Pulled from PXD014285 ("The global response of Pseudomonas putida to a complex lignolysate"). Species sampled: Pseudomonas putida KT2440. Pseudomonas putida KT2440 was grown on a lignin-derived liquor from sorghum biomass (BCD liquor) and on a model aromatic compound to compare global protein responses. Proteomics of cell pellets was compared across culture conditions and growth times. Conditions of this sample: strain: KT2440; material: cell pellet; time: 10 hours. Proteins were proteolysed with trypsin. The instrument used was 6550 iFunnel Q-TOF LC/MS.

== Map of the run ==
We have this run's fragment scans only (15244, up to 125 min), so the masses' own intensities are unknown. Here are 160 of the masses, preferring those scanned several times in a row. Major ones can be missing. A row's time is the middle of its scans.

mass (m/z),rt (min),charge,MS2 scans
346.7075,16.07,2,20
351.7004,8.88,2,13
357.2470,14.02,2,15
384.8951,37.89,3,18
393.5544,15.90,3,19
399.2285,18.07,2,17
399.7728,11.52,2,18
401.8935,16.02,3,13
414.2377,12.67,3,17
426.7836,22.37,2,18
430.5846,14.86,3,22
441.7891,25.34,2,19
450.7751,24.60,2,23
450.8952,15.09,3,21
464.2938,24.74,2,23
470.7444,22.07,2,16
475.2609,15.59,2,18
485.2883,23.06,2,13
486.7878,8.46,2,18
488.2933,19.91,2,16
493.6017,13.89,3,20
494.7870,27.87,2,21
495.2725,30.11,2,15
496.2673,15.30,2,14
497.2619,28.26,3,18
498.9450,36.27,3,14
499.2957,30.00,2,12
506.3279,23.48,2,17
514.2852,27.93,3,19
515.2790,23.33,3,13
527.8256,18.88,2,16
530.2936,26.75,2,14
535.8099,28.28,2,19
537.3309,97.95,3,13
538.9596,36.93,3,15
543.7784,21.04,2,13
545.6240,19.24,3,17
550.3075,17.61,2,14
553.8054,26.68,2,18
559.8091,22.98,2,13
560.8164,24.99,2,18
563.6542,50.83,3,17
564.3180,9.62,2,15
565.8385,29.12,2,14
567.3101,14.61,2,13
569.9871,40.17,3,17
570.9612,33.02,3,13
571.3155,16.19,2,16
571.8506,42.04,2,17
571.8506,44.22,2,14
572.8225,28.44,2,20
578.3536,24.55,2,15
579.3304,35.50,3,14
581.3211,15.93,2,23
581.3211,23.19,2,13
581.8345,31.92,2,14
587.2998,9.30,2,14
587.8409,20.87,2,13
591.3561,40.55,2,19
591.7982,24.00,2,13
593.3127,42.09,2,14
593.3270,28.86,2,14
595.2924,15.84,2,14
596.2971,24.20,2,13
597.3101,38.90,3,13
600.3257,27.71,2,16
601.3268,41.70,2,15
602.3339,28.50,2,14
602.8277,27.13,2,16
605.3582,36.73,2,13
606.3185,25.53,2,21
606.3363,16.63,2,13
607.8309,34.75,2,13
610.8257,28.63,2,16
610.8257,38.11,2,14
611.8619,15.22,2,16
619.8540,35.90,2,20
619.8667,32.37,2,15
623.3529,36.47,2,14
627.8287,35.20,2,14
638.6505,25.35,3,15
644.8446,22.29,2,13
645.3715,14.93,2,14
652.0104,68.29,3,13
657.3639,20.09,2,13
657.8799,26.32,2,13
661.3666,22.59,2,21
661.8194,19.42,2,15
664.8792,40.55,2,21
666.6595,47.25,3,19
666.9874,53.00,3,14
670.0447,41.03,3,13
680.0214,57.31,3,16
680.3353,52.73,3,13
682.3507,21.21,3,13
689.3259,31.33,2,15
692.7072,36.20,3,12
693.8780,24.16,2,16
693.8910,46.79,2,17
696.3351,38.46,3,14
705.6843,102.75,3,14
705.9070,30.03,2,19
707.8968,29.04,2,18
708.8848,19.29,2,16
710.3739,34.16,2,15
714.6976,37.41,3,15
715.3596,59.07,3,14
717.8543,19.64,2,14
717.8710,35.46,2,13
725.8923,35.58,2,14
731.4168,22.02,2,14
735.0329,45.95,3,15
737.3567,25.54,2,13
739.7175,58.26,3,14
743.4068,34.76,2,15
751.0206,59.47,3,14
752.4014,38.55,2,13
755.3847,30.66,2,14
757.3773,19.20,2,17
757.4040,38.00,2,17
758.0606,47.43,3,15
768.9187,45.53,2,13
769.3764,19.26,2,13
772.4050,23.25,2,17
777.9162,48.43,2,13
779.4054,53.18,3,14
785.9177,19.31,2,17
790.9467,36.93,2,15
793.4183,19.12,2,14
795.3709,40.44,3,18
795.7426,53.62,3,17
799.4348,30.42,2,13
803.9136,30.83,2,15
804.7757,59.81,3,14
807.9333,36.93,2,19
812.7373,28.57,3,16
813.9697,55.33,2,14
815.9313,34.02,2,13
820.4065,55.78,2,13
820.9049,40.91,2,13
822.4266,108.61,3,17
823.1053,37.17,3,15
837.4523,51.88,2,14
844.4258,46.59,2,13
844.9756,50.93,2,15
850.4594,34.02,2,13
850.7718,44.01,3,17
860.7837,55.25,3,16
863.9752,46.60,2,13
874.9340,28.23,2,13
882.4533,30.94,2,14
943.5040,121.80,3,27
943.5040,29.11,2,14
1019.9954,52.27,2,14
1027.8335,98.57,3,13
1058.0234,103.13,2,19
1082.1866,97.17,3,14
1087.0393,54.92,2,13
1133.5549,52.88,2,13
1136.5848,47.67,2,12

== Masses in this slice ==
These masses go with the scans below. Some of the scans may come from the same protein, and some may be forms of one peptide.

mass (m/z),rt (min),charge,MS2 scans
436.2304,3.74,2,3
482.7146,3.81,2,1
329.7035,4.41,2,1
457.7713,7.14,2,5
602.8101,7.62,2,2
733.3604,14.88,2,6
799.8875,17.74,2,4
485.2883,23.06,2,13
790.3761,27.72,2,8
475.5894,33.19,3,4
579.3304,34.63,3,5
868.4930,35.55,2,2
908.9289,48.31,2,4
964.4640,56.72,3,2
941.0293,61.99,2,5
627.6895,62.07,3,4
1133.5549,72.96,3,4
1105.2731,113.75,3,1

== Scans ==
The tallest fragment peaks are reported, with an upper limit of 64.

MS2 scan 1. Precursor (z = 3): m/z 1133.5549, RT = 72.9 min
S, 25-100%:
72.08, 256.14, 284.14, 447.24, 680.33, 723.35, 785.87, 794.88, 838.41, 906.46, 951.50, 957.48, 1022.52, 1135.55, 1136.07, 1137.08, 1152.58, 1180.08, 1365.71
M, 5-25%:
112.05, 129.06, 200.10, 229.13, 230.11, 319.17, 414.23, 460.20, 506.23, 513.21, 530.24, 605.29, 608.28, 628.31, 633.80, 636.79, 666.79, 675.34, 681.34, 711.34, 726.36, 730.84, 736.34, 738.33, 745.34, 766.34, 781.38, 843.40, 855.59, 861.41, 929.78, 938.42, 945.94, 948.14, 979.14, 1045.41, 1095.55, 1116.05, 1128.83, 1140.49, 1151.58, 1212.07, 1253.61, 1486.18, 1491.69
Proposed peptide: VSEAHAQPYYNVEVPWYTLEAIYDLQSGR [likely, 80%]; else VSEAHAQPYYNVQVPWYTLEAIYDLQSGR selected as M+1 [long shot, 10%]
More than one sequence is compatible with the scan.
Source protein: DUF1329 domain-containing protein (PP_0766, Q88PT2), if the peptide is right
Ion assignments, assuming the first:
951.50  y8+
906.46  y15++
838.41  y7+
680.33  b12++
72.08  Imm-V
723.35  b7+
1365.71  y12+
447.24  y4+
1022.52  y9+
785.87  b14-NH3++
1180.08  b20-H2O++
319.17  y3+
1116.05  b19-NH3++
506.23  b5-H2O+
736.34  b13-NH3++
1151.58  y10+
675.34  y6+

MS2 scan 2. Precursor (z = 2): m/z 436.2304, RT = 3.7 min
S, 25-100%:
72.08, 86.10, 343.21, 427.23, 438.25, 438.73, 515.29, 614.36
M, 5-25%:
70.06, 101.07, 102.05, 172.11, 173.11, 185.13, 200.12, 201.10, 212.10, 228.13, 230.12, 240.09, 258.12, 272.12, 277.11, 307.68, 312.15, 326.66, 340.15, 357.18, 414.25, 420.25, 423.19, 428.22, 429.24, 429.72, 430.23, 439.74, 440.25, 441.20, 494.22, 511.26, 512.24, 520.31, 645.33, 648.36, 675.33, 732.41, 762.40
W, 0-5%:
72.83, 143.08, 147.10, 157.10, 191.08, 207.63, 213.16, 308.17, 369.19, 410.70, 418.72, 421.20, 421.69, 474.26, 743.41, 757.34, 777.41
Proposed peptide: QEVTAPAR [near certain, 99%]
Source protein: DUF1329 domain-containing protein (PP_0766, Q88PT2)
Ion assignments:
427.23  parent-H2O++
72.08  Imm-V
515.29  y5+
343.21  y3+
614.36  y6+
414.25  y4+
240.09  b2-H2O+
441.20  b4-NH3+
101.07  a1+
70.06  Imm-P
357.18  b3+
230.12  a2+
512.24  b5-NH3+
340.15  b3-NH3+
102.05  Imm-E
307.68  y6++
511.26  b5-H2O+
743.41  y7+
207.63  y4++

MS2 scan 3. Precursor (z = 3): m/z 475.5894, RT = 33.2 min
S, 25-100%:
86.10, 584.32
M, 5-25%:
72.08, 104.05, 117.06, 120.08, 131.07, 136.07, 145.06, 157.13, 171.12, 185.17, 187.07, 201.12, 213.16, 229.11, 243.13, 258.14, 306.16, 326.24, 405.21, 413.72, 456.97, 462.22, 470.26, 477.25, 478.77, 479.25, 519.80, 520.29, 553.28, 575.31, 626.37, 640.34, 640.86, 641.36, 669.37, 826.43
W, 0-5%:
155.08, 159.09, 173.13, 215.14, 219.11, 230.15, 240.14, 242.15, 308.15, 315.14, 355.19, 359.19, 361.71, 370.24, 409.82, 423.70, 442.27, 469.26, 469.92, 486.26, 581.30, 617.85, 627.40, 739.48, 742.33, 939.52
Proposed peptide: SGLEVIWNHITR [likely, 65%]; else SGIEVIWNHITR [long shot, 30%]
The I/L forms fit the peaks equally well.
Source protein: DUF1329 domain-containing protein (PP_0766, Q88PT2)
Ion assignments, assuming the first:
86.10  Imm-L/I
584.32  y9++
519.80  y8++
826.43  y6+
117.06  a2+
213.16  int. VI
243.13  int. LE
470.26  y7++
258.14  b3+
641.36  y10++ M+1
185.17  int. VI-CO
640.86  y10++
413.72  y6++
145.06  b2+
405.21  y6-NH3++
575.31  b10++
669.37  y11++
72.08  Imm-V
230.15  a3+
939.52  y7+
486.26  b5+
240.14  b3-H2O+
159.09  Imm-W
469.92  parent-NH3+++
215.14  int. IT

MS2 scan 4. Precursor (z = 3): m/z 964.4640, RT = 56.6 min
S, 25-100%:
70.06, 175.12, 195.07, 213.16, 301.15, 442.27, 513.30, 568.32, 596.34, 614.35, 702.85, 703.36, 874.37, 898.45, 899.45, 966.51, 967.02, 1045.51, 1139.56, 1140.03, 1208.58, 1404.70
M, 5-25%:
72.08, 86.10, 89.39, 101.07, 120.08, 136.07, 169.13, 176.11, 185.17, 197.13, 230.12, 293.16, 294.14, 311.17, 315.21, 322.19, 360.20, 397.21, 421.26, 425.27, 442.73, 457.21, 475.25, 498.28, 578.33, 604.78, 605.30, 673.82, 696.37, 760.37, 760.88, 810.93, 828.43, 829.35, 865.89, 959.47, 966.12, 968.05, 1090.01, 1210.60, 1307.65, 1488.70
Proposed peptide: LVTQATPQQN[Deamidated]GSFNPVYFSDQFVFR [toss-up, 55%]; else LVTQATPQQNGSFN[Deamidated]PVYFSDQFVFR [long shot, 30%]
The peaks do not settle the modification site.
Source protein: DUF1329 domain-containing protein (PP_0766, Q88PT2)
Ion assignments, assuming the first:
614.35  b6+
1208.58  y9+
1045.51  y8+
213.16  b2+
1139.56  b11+
70.06  Imm-P
703.36  y11++ M+1
702.85  y11++
1404.70  y11+
442.27  b4+
301.15  int. TQA
596.34  b6-H2O+
175.12  y1+
568.32  y4+
513.30  b5+
898.45  y7+
185.17  a2+
311.17  int. NPV
421.26  y3+
230.12  int. TQ
322.19  y2+
136.07  Imm-Y
696.37  y5+
86.10  Imm-L/I
1307.65  y10+
72.08  Imm-V
360.20  int. PVY
197.13  int. PV
604.78  y9++

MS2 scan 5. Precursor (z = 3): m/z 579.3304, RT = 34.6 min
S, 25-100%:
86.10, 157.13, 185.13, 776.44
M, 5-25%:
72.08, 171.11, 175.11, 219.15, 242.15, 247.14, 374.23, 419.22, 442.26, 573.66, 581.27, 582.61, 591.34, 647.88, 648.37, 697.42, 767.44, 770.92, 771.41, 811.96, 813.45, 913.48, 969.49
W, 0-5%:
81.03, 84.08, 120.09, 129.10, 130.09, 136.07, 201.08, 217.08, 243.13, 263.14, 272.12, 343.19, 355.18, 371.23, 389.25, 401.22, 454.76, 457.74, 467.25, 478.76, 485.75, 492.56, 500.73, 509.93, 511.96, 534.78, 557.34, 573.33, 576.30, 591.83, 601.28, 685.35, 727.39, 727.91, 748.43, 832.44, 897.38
Proposed peptide: LAGTVLLVHETLDQVK [near certain, 99%]
Source protein: DUF1329 domain-containing protein (PP_0766, Q88PT2)
Ion assignments:
86.10  Imm-L/I
157.13  a2+
776.44  y14++
185.13  b2+
811.96  y15++
72.08  Imm-V
573.66  parent-NH3+++
697.42  y12++
969.49  y8+
374.23  y3+
442.26  b5+
591.34  y10++
767.44  y14-H2O++
242.15  b3+
647.88  y11++
343.19  b4+
130.09  y1-NH3+
371.23  int. GTVL
534.78  y9++
573.33  parent-H2O+++
832.44  y7+

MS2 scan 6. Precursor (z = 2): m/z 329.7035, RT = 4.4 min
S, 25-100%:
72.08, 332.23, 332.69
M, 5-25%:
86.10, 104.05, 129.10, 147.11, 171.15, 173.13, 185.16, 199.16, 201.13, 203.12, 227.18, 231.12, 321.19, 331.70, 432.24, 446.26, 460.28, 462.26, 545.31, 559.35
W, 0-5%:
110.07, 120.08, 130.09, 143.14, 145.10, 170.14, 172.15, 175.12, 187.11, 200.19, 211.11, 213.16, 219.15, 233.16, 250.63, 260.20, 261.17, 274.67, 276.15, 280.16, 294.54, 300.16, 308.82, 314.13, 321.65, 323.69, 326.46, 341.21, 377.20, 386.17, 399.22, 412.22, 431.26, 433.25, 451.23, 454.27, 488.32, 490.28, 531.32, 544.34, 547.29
Proposed peptide: unassigned

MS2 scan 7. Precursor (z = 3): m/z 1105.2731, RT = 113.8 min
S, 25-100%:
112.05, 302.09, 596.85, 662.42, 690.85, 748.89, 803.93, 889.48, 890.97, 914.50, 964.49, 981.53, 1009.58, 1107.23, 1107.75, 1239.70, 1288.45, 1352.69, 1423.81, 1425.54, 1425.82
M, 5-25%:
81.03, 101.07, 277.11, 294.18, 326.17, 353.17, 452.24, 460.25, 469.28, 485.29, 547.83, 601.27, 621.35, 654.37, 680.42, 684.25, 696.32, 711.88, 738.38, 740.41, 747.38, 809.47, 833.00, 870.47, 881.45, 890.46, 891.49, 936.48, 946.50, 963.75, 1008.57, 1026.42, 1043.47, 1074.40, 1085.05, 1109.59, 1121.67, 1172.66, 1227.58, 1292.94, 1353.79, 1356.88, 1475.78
Proposed peptide: LPVVATVEQALADDALNGIAIPEVAELLELAR [long shot, 30%]; else LPVVATVEQALADDALNGIAIPEVAELLEIAR [long shot, 30%]; else another sequence or form [toss-up, 40%]
The I/L forms fit the peaks equally well.
Source protein: PasA protein (PP_2140, Q88KZ8), if the peptide is right
Ion assignments, assuming the first:
1239.70  y11+
1423.81  y13+
662.42  b7-H2O+
680.42  b7+
1121.67  b11+
1008.57  b10+
1475.78  b15-H2O+
101.07  Imm-Q
809.47  b8+

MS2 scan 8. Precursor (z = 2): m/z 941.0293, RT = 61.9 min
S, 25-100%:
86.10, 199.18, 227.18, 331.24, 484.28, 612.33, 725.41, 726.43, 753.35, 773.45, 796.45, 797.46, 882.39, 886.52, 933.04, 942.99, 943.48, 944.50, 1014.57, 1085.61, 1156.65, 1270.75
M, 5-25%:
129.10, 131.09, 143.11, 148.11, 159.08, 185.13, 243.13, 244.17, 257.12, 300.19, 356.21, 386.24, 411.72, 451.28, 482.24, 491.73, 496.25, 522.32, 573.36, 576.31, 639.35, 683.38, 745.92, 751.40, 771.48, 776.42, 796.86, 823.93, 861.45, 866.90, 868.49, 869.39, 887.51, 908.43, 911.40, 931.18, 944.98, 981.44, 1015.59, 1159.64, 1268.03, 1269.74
Proposed peptide: LLEQQLAAQLAELEALK [near certain, 99%]
Source protein: Transcriptional regulator (PP_0017, Q88RW2)
Ion assignments:
1156.65  y11+
86.10  Imm-L/I
199.18  a2+
725.41  b6+
1014.57  y9+
1085.61  y10+
612.33  b5+
331.24  y3+
227.18  b2+
886.52  y8+
1270.75  y12+ M+1
484.28  b4+
773.45  y7+
796.45  b7+
573.36  y5+
1269.74  y12+
129.10  y1-H2O+
356.21  b3+

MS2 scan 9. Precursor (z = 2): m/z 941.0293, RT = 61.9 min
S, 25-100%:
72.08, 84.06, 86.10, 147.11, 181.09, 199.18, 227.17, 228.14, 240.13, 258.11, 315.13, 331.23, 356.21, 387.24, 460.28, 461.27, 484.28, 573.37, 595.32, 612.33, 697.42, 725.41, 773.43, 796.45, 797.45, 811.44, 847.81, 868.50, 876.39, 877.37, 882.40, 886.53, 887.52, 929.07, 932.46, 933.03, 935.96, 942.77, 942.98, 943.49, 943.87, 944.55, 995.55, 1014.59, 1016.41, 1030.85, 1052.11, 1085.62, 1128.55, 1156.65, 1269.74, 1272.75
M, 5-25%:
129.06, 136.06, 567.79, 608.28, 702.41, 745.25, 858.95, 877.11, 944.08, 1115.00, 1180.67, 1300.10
Same precursor as scan 8 and at about the same time. Recurring here: scan 8's y3+, y5+, y7+, y8+, y9+, y10+, y11+ and y12+.
Proposed peptide: LLEQQLAAQLAELEALK [near certain, 99%]
Source protein: Transcriptional regulator (PP_0017, Q88RW2)
Ion assignments:
1156.65  y11+
725.41  b6+
86.10  Imm-L/I
1085.62  y10+
147.11  y1+
612.33  b5+
484.28  b4+
331.23  y3+
773.43  y7+
356.21  b3+
886.53  y8+
460.28  y4+
1014.59  y9+
995.55  b9+
199.18  a2+
227.17  b2+
796.45  b7+
573.37  y5+
868.50  y8-H2O+
1269.74  y12+
595.32  b5-NH3+
702.41  y6+

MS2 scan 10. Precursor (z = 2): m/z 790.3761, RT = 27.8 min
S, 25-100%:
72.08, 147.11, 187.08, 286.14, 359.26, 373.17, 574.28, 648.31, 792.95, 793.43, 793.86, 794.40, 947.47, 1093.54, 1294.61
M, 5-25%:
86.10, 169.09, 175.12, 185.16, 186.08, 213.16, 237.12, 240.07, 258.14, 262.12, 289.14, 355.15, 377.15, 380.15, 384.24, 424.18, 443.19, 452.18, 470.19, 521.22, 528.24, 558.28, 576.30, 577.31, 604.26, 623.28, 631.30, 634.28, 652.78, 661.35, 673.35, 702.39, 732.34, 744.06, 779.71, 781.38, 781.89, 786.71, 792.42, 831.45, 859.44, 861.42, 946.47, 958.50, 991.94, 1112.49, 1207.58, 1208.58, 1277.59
Proposed peptide: GEVSNFDDVEELVK [near certain, 99%]
Source protein: Uncharacterized protein (PP_3909, Q88G17)
Ion assignments:
72.08  Imm-V
147.11  y1+
1093.54  y9+
373.17  b4+
286.14  b3+
1294.61  y11+
359.26  y3+
831.45  y7+
1208.58  y10+ M+1
946.47  y8+
470.19  b5-NH3+
1277.59  y11-NH3+
86.10  Imm-L/I
634.28  b6+
1207.58  y10+
258.14  a3+
781.38  parent-H2O++
Apparently also in the isolation window: TYDLEVWVPSQDK, 2+, precursor 790.38. Ions: b3+ 380.15, y5+ 574.28, y6+ 673.35, y8+ 958.50

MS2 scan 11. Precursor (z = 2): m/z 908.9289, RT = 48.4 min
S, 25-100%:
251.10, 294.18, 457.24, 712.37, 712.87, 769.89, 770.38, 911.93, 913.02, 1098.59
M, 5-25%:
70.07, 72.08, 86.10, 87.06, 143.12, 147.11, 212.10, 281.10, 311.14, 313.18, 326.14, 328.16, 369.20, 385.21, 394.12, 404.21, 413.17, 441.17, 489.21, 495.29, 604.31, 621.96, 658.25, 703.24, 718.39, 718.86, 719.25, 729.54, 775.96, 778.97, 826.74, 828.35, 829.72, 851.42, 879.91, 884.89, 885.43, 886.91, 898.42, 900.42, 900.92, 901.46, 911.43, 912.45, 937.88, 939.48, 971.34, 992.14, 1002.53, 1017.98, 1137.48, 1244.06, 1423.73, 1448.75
Proposed peptide: DYDPNNPGNILFYFK [near certain, 99%]
Source protein: DUF1329 domain-containing protein (PP_0766, Q88PT2)
Ion assignments:
712.87  y12++ M+1
712.37  y12++
769.89  y13++
1098.59  y9+
457.24  y3+
251.10  a2+
294.18  y2+
394.12  b3+
70.07  Imm-P
86.10  Imm-L/I
604.31  y4+
147.11  y1+
495.29  int. PGNIL
326.14  int. PNN
719.25  b6+
900.92  parent-NH3++ M+1
1423.73  y12+
87.06  Imm-N
851.42  y14++
441.17  int. DPNN
900.42  parent-NH3++

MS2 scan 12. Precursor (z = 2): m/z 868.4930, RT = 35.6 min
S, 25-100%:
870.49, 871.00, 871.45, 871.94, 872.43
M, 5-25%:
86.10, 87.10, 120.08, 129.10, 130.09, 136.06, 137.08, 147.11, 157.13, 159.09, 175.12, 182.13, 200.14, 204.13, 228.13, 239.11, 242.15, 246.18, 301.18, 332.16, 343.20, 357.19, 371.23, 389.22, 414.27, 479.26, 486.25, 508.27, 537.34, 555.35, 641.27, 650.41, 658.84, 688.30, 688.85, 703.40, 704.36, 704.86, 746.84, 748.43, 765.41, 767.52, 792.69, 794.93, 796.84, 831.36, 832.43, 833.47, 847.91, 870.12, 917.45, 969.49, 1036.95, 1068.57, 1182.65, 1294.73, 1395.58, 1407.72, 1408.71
The same neutral mass as scan 5, at another charge. Recurring here: scan 5's b3+, b4+, y7+ and y8+.
Proposed peptide: LAGTVLLVHETLDQVK [near certain, 99%]
Source protein: DUF1329 domain-containing protein (PP_0766, Q88PT2)
Ion assignments:
147.11  y1+
537.34  b6-H2O+
969.49  y8+
246.18  y2+
86.10  Imm-L/I
832.43  y7+
157.13  a2+
129.10  y1-H2O+
242.15  b3+
650.41  b7-H2O+
130.09  y1-NH3+
1294.73  y11+
703.40  y6+
1068.57  y9+
555.35  b6+
343.20  b4+
767.52  b8+

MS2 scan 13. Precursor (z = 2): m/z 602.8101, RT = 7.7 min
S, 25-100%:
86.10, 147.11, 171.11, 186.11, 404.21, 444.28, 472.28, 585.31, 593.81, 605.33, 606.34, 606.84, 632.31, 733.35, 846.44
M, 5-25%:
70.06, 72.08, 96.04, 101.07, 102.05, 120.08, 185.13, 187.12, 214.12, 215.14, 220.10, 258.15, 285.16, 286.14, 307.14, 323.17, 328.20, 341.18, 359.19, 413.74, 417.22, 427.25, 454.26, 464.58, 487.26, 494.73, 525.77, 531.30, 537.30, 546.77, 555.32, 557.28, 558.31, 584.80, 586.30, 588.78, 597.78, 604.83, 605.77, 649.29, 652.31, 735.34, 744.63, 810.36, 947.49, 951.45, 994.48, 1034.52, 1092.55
Proposed peptide: LGSTLTPMGAEK [near certain, 98%]
Source protein: DUF1329 domain-containing protein (PP_0766, Q88PT2)
Ion assignments:
86.10  Imm-L/I
593.81  parent-H2O++
733.35  y7+
632.31  y6+
472.28  b5+
147.11  y1+
444.28  a5+
846.44  y8+
171.11  b2+
404.21  y4+
341.18  b4-H2O+
215.14  int. TL
258.15  b3+
359.19  b4+
454.26  b5-H2O+
1034.52  y10+
555.32  b6-H2O+
947.49  y9+
102.05  Imm-E
70.06  Imm-P

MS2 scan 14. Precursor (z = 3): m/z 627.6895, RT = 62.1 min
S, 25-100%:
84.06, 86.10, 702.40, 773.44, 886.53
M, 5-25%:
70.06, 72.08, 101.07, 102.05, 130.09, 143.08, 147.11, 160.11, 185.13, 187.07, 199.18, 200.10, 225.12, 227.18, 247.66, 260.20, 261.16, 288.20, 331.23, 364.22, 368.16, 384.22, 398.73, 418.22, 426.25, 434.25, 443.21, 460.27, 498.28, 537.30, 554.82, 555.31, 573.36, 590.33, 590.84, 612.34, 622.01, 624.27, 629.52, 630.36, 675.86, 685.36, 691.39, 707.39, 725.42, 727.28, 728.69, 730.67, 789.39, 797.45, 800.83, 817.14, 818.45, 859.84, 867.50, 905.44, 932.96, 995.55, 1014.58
Same neutral mass as scan 8, at another charge and at about the same time. Shared peaks include scan 8's b2+, b5+, b6+, y3+, y5+, y7+, y8+ and y9+.
Proposed peptide: LLEQQLAAQLAELEALK [near certain, 99%]
Source protein: Transcriptional regulator (PP_0017, Q88RW2)
Ion assignments:
86.10  Imm-L/I
773.44  y7+
886.53  y8+
702.40  y6+
147.11  y1+
200.10  int. AQ
612.34  b5+
460.27  y4+
130.09  y1-NH3+
101.07  Imm-Q
867.50  b8+
331.23  y3+
1014.58  y9+
143.08  int. AA
995.55  b9+
573.36  y5+
725.42  b6+
443.21  int. AELE
199.18  a2+
227.18  b2+
622.01  parent-NH3+++
185.13  int. LA

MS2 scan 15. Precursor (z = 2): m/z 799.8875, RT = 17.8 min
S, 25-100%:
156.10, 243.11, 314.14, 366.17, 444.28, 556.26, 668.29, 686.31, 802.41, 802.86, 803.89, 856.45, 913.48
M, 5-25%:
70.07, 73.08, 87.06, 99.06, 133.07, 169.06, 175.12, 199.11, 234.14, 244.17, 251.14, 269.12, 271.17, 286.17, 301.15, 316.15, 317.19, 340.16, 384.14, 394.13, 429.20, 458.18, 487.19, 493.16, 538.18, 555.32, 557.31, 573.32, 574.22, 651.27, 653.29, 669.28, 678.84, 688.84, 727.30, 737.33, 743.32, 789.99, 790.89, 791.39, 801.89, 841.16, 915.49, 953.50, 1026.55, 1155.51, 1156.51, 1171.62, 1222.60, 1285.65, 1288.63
Proposed peptide: AGNADGSIGPWEPLSK [near certain, 99%]
Source protein: DUF1329 domain-containing protein (PP_0766, Q88PT2)
Ion assignments:
444.28  y4+
913.48  y8+
668.29  b8-H2O+
856.45  y7+
314.14  b4+
686.31  b8+
243.11  b3+
573.32  y5+
791.39  parent-NH3++
743.32  b9+
70.07  Imm-P
669.28  b8-NH3+
1026.55  y9+
1156.51  b12+ M+1
790.89  parent-H2O++
1155.51  b12+
87.06  Imm-N
678.84  y13++
555.32  y5-H2O+
234.14  y2+
1285.65  y12+

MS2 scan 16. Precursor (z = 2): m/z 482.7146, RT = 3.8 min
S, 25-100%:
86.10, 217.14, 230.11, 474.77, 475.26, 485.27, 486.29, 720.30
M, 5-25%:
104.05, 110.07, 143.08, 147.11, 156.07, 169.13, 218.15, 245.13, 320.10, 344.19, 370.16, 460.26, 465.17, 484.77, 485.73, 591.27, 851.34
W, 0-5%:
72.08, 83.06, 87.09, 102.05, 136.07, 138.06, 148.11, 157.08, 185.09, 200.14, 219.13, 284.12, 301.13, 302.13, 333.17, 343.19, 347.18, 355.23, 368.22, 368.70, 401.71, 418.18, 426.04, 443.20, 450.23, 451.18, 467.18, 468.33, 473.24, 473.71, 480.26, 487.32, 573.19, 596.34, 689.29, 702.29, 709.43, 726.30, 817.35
Proposed peptide: LMEEEDAK [near certain, 99%]
Source protein: Uncharacterized protein (PP_3909, Q88G17)
Ion assignments:
217.14  a2+
720.30  y6+
86.10  Imm-L/I
147.11  y1+
851.34  y7+
245.13  b2+
218.15  y2+
104.05  Imm-M
702.29  y6-H2O+
333.17  y3+
200.14  y2-H2O+
473.71  parent-H2O++
148.11  y1+ M+1

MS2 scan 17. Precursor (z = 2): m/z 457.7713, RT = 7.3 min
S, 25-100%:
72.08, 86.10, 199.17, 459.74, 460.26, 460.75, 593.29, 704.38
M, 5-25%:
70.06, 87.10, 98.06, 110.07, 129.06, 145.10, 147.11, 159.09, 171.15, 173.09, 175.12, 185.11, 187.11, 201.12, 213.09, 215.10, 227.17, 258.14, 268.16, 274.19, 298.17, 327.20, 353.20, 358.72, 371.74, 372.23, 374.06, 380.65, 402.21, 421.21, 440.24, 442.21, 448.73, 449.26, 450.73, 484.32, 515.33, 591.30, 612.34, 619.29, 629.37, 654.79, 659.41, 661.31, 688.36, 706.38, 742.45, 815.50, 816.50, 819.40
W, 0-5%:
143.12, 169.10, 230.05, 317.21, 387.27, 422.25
Proposed peptide: ATINQLVR [near certain, 99%]
Source protein: Small ribosomal subunit protein uS12 (rpsL, Q88QP0)
Ion assignments:
86.10  Imm-L/I
72.08  Imm-V
173.09  b2+
629.37  y5+
87.10  Imm-L/I M+1
145.10  a2+
742.45  y6+
274.19  y2+
175.12  y1+
449.26  parent-NH3++
268.16  b3-H2O+
371.74  y6++
515.33  y4+
612.34  y5-NH3+
387.27  y3+
422.25  y7++

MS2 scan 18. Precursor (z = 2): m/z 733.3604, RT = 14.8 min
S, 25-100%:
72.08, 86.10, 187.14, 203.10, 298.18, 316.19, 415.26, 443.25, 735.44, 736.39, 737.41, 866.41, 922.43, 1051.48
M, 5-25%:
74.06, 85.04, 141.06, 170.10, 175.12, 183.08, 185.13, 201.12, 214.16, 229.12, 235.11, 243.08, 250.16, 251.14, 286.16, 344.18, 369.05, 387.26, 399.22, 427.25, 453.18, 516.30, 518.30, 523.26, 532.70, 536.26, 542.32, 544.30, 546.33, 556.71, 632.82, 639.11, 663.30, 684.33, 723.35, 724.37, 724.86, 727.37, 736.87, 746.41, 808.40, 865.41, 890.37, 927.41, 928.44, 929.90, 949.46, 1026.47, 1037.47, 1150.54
Proposed peptide: TTLVEGGN[Deamidated]GLSNFR [very likely, 90%]
Source protein: DUF1329 domain-containing protein (PP_0766, Q88PT2)
Ion assignments:
298.18  b3-H2O+
1051.48  y10+
922.43  y9+
86.10  Imm-L/I
316.19  b3+
415.26  b4+
203.10  b2+
72.08  Imm-V
443.25  int. TLVE
74.06  a1+
175.12  y1+
1150.54  y11+
865.41  y8+
544.30  b5+
808.40  y7+
724.86  parent-NH3++
387.26  a4+
516.30  a5+
523.26  y4+
724.37  parent-H2O++

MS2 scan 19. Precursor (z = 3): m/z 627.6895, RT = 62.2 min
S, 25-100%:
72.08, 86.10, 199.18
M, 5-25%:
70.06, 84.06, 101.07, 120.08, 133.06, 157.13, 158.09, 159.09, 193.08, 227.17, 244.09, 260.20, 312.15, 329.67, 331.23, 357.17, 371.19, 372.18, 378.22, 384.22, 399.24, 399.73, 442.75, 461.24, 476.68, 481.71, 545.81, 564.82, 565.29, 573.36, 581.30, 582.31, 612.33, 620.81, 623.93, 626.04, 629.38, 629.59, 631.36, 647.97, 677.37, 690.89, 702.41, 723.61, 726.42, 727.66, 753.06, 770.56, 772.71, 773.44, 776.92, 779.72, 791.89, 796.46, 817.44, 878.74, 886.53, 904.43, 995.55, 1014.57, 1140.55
The same precursor as scan 14 and at about the same time. The peaks in common include scan 14's b5+, b9+, y3+, y5+, y6+, y7+, y8+ and y9+.
Proposed peptide: LLEQQLAAQLAELEALK [near certain, 99%]
Source protein: Transcriptional regulator (PP_0017, Q88RW2)
Ion assignments:
86.10  Imm-L/I
199.18  a2+
227.17  b2+
773.44  y7+
101.07  Imm-Q
702.41  y6+
573.36  y5+
796.46  b7+
371.19  int. LEQ
886.53  y8+
612.33  b5+
372.18  int. ELE
1014.57  y9+
331.23  y3+
378.22  y7-H2O++
690.89  y13-NH3++
260.20  y2+
995.55  b9+

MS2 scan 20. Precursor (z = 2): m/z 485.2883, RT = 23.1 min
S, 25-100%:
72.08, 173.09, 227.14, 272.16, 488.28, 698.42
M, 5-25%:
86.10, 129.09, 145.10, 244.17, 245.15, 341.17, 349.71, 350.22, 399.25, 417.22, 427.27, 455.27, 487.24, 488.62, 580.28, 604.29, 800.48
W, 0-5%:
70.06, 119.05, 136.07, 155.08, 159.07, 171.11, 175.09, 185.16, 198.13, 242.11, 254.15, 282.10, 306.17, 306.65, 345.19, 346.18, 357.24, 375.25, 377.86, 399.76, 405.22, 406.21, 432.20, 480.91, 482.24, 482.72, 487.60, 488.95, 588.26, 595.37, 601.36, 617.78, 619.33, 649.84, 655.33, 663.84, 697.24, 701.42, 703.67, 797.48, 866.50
Proposed peptide: TAVPFPIPK [very likely, 95%]
Source protein: DUF1329 domain-containing protein (PP_0766, Q88PT2)
Ion assignments:
173.09  b2+
698.42  y6+
272.16  b3+
72.08  Imm-V
227.14  y2-NH3+
399.25  y7++
86.10  Imm-L/I
244.17  y2+
349.71  y6++
145.10  a2+
455.27  int. PFPI
254.15  b3-H2O+
797.48  y7+
155.08  b2-H2O+
357.24  y3+
601.36  y5+
70.06  Imm-P

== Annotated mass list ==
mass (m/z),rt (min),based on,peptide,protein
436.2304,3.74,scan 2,QEVTAPAR,DUF1329 domain-containing protein (Q88PT2)
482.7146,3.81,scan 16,LMEEEDAK,Uncharacterized protein (Q88G17)
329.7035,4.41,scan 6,not assigned,-
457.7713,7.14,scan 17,ATINQLVR,rpsL
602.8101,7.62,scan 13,LGSTLTPMGAEK,DUF1329 domain-containing protein (Q88PT2)
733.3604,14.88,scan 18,TTLVEGGN[Deamidated]GLSNFR,DUF1329 domain-containing protein (Q88PT2)
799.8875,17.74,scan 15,AGNADGSIGPWEPLSK,DUF1329 domain-containing protein (Q88PT2)
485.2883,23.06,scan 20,TAVPFPIPK,DUF1329 domain-containing protein (Q88PT2)
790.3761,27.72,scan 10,GEVSNFDDVEELVK,Uncharacterized protein (Q88G17)
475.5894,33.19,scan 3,SGLEVIWNHITR (I or L uncertain),DUF1329 domain-containing protein (Q88PT2)
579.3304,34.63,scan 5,LAGTVLLVHETLDQVK,DUF1329 domain-containing protein (Q88PT2)
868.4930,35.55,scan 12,LAGTVLLVHETLDQVK,DUF1329 domain-containing protein (Q88PT2)
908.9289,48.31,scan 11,DYDPNNPGNILFYFK,DUF1329 domain-containing protein (Q88PT2)
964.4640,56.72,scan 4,LVTQATPQQN[Deamidated]GSFNPVYFSDQFVFR (site uncertain),DUF1329 domain-containing protein (Q88PT2)
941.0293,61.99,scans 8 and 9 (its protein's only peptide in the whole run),LLEQQLAAQLAELEALK,Transcriptional regulator (Q88RW2) (rests on one peptide)
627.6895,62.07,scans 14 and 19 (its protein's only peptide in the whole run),LLEQQLAAQLAELEALK,Transcriptional regulator (Q88RW2) (rests on one peptide)
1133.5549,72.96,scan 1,VSEAHAQPYYNVEVPWYTLEAIYDLQSGR (uncertain),"DUF1329 domain-containing protein (Q88PT2), if the peptide is right"
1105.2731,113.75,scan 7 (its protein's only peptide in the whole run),LPVVATVEQALADDALNGIAIPEVAELLELAR (only a guess),"PasA protein (Q88KZ8), if the peptide is right (rests on one peptide)"

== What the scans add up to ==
- Scans 2, 3, 4, 5, 11, 12, 13, 15, 18 and 20: 9 peptides of DUF1329 domain-containing protein (PP_0766, Q88PT2). These scans cover residues 34-61, 140-174, 183-207 and 212-250 of its 454 residues. Scan 1 may belong here too.
- Scans 10 and 16: 2 peptides of Uncharacterized protein (PP_3909, Q88G17). These scans cover residues 7-14 and 59-72 of its 92 residues.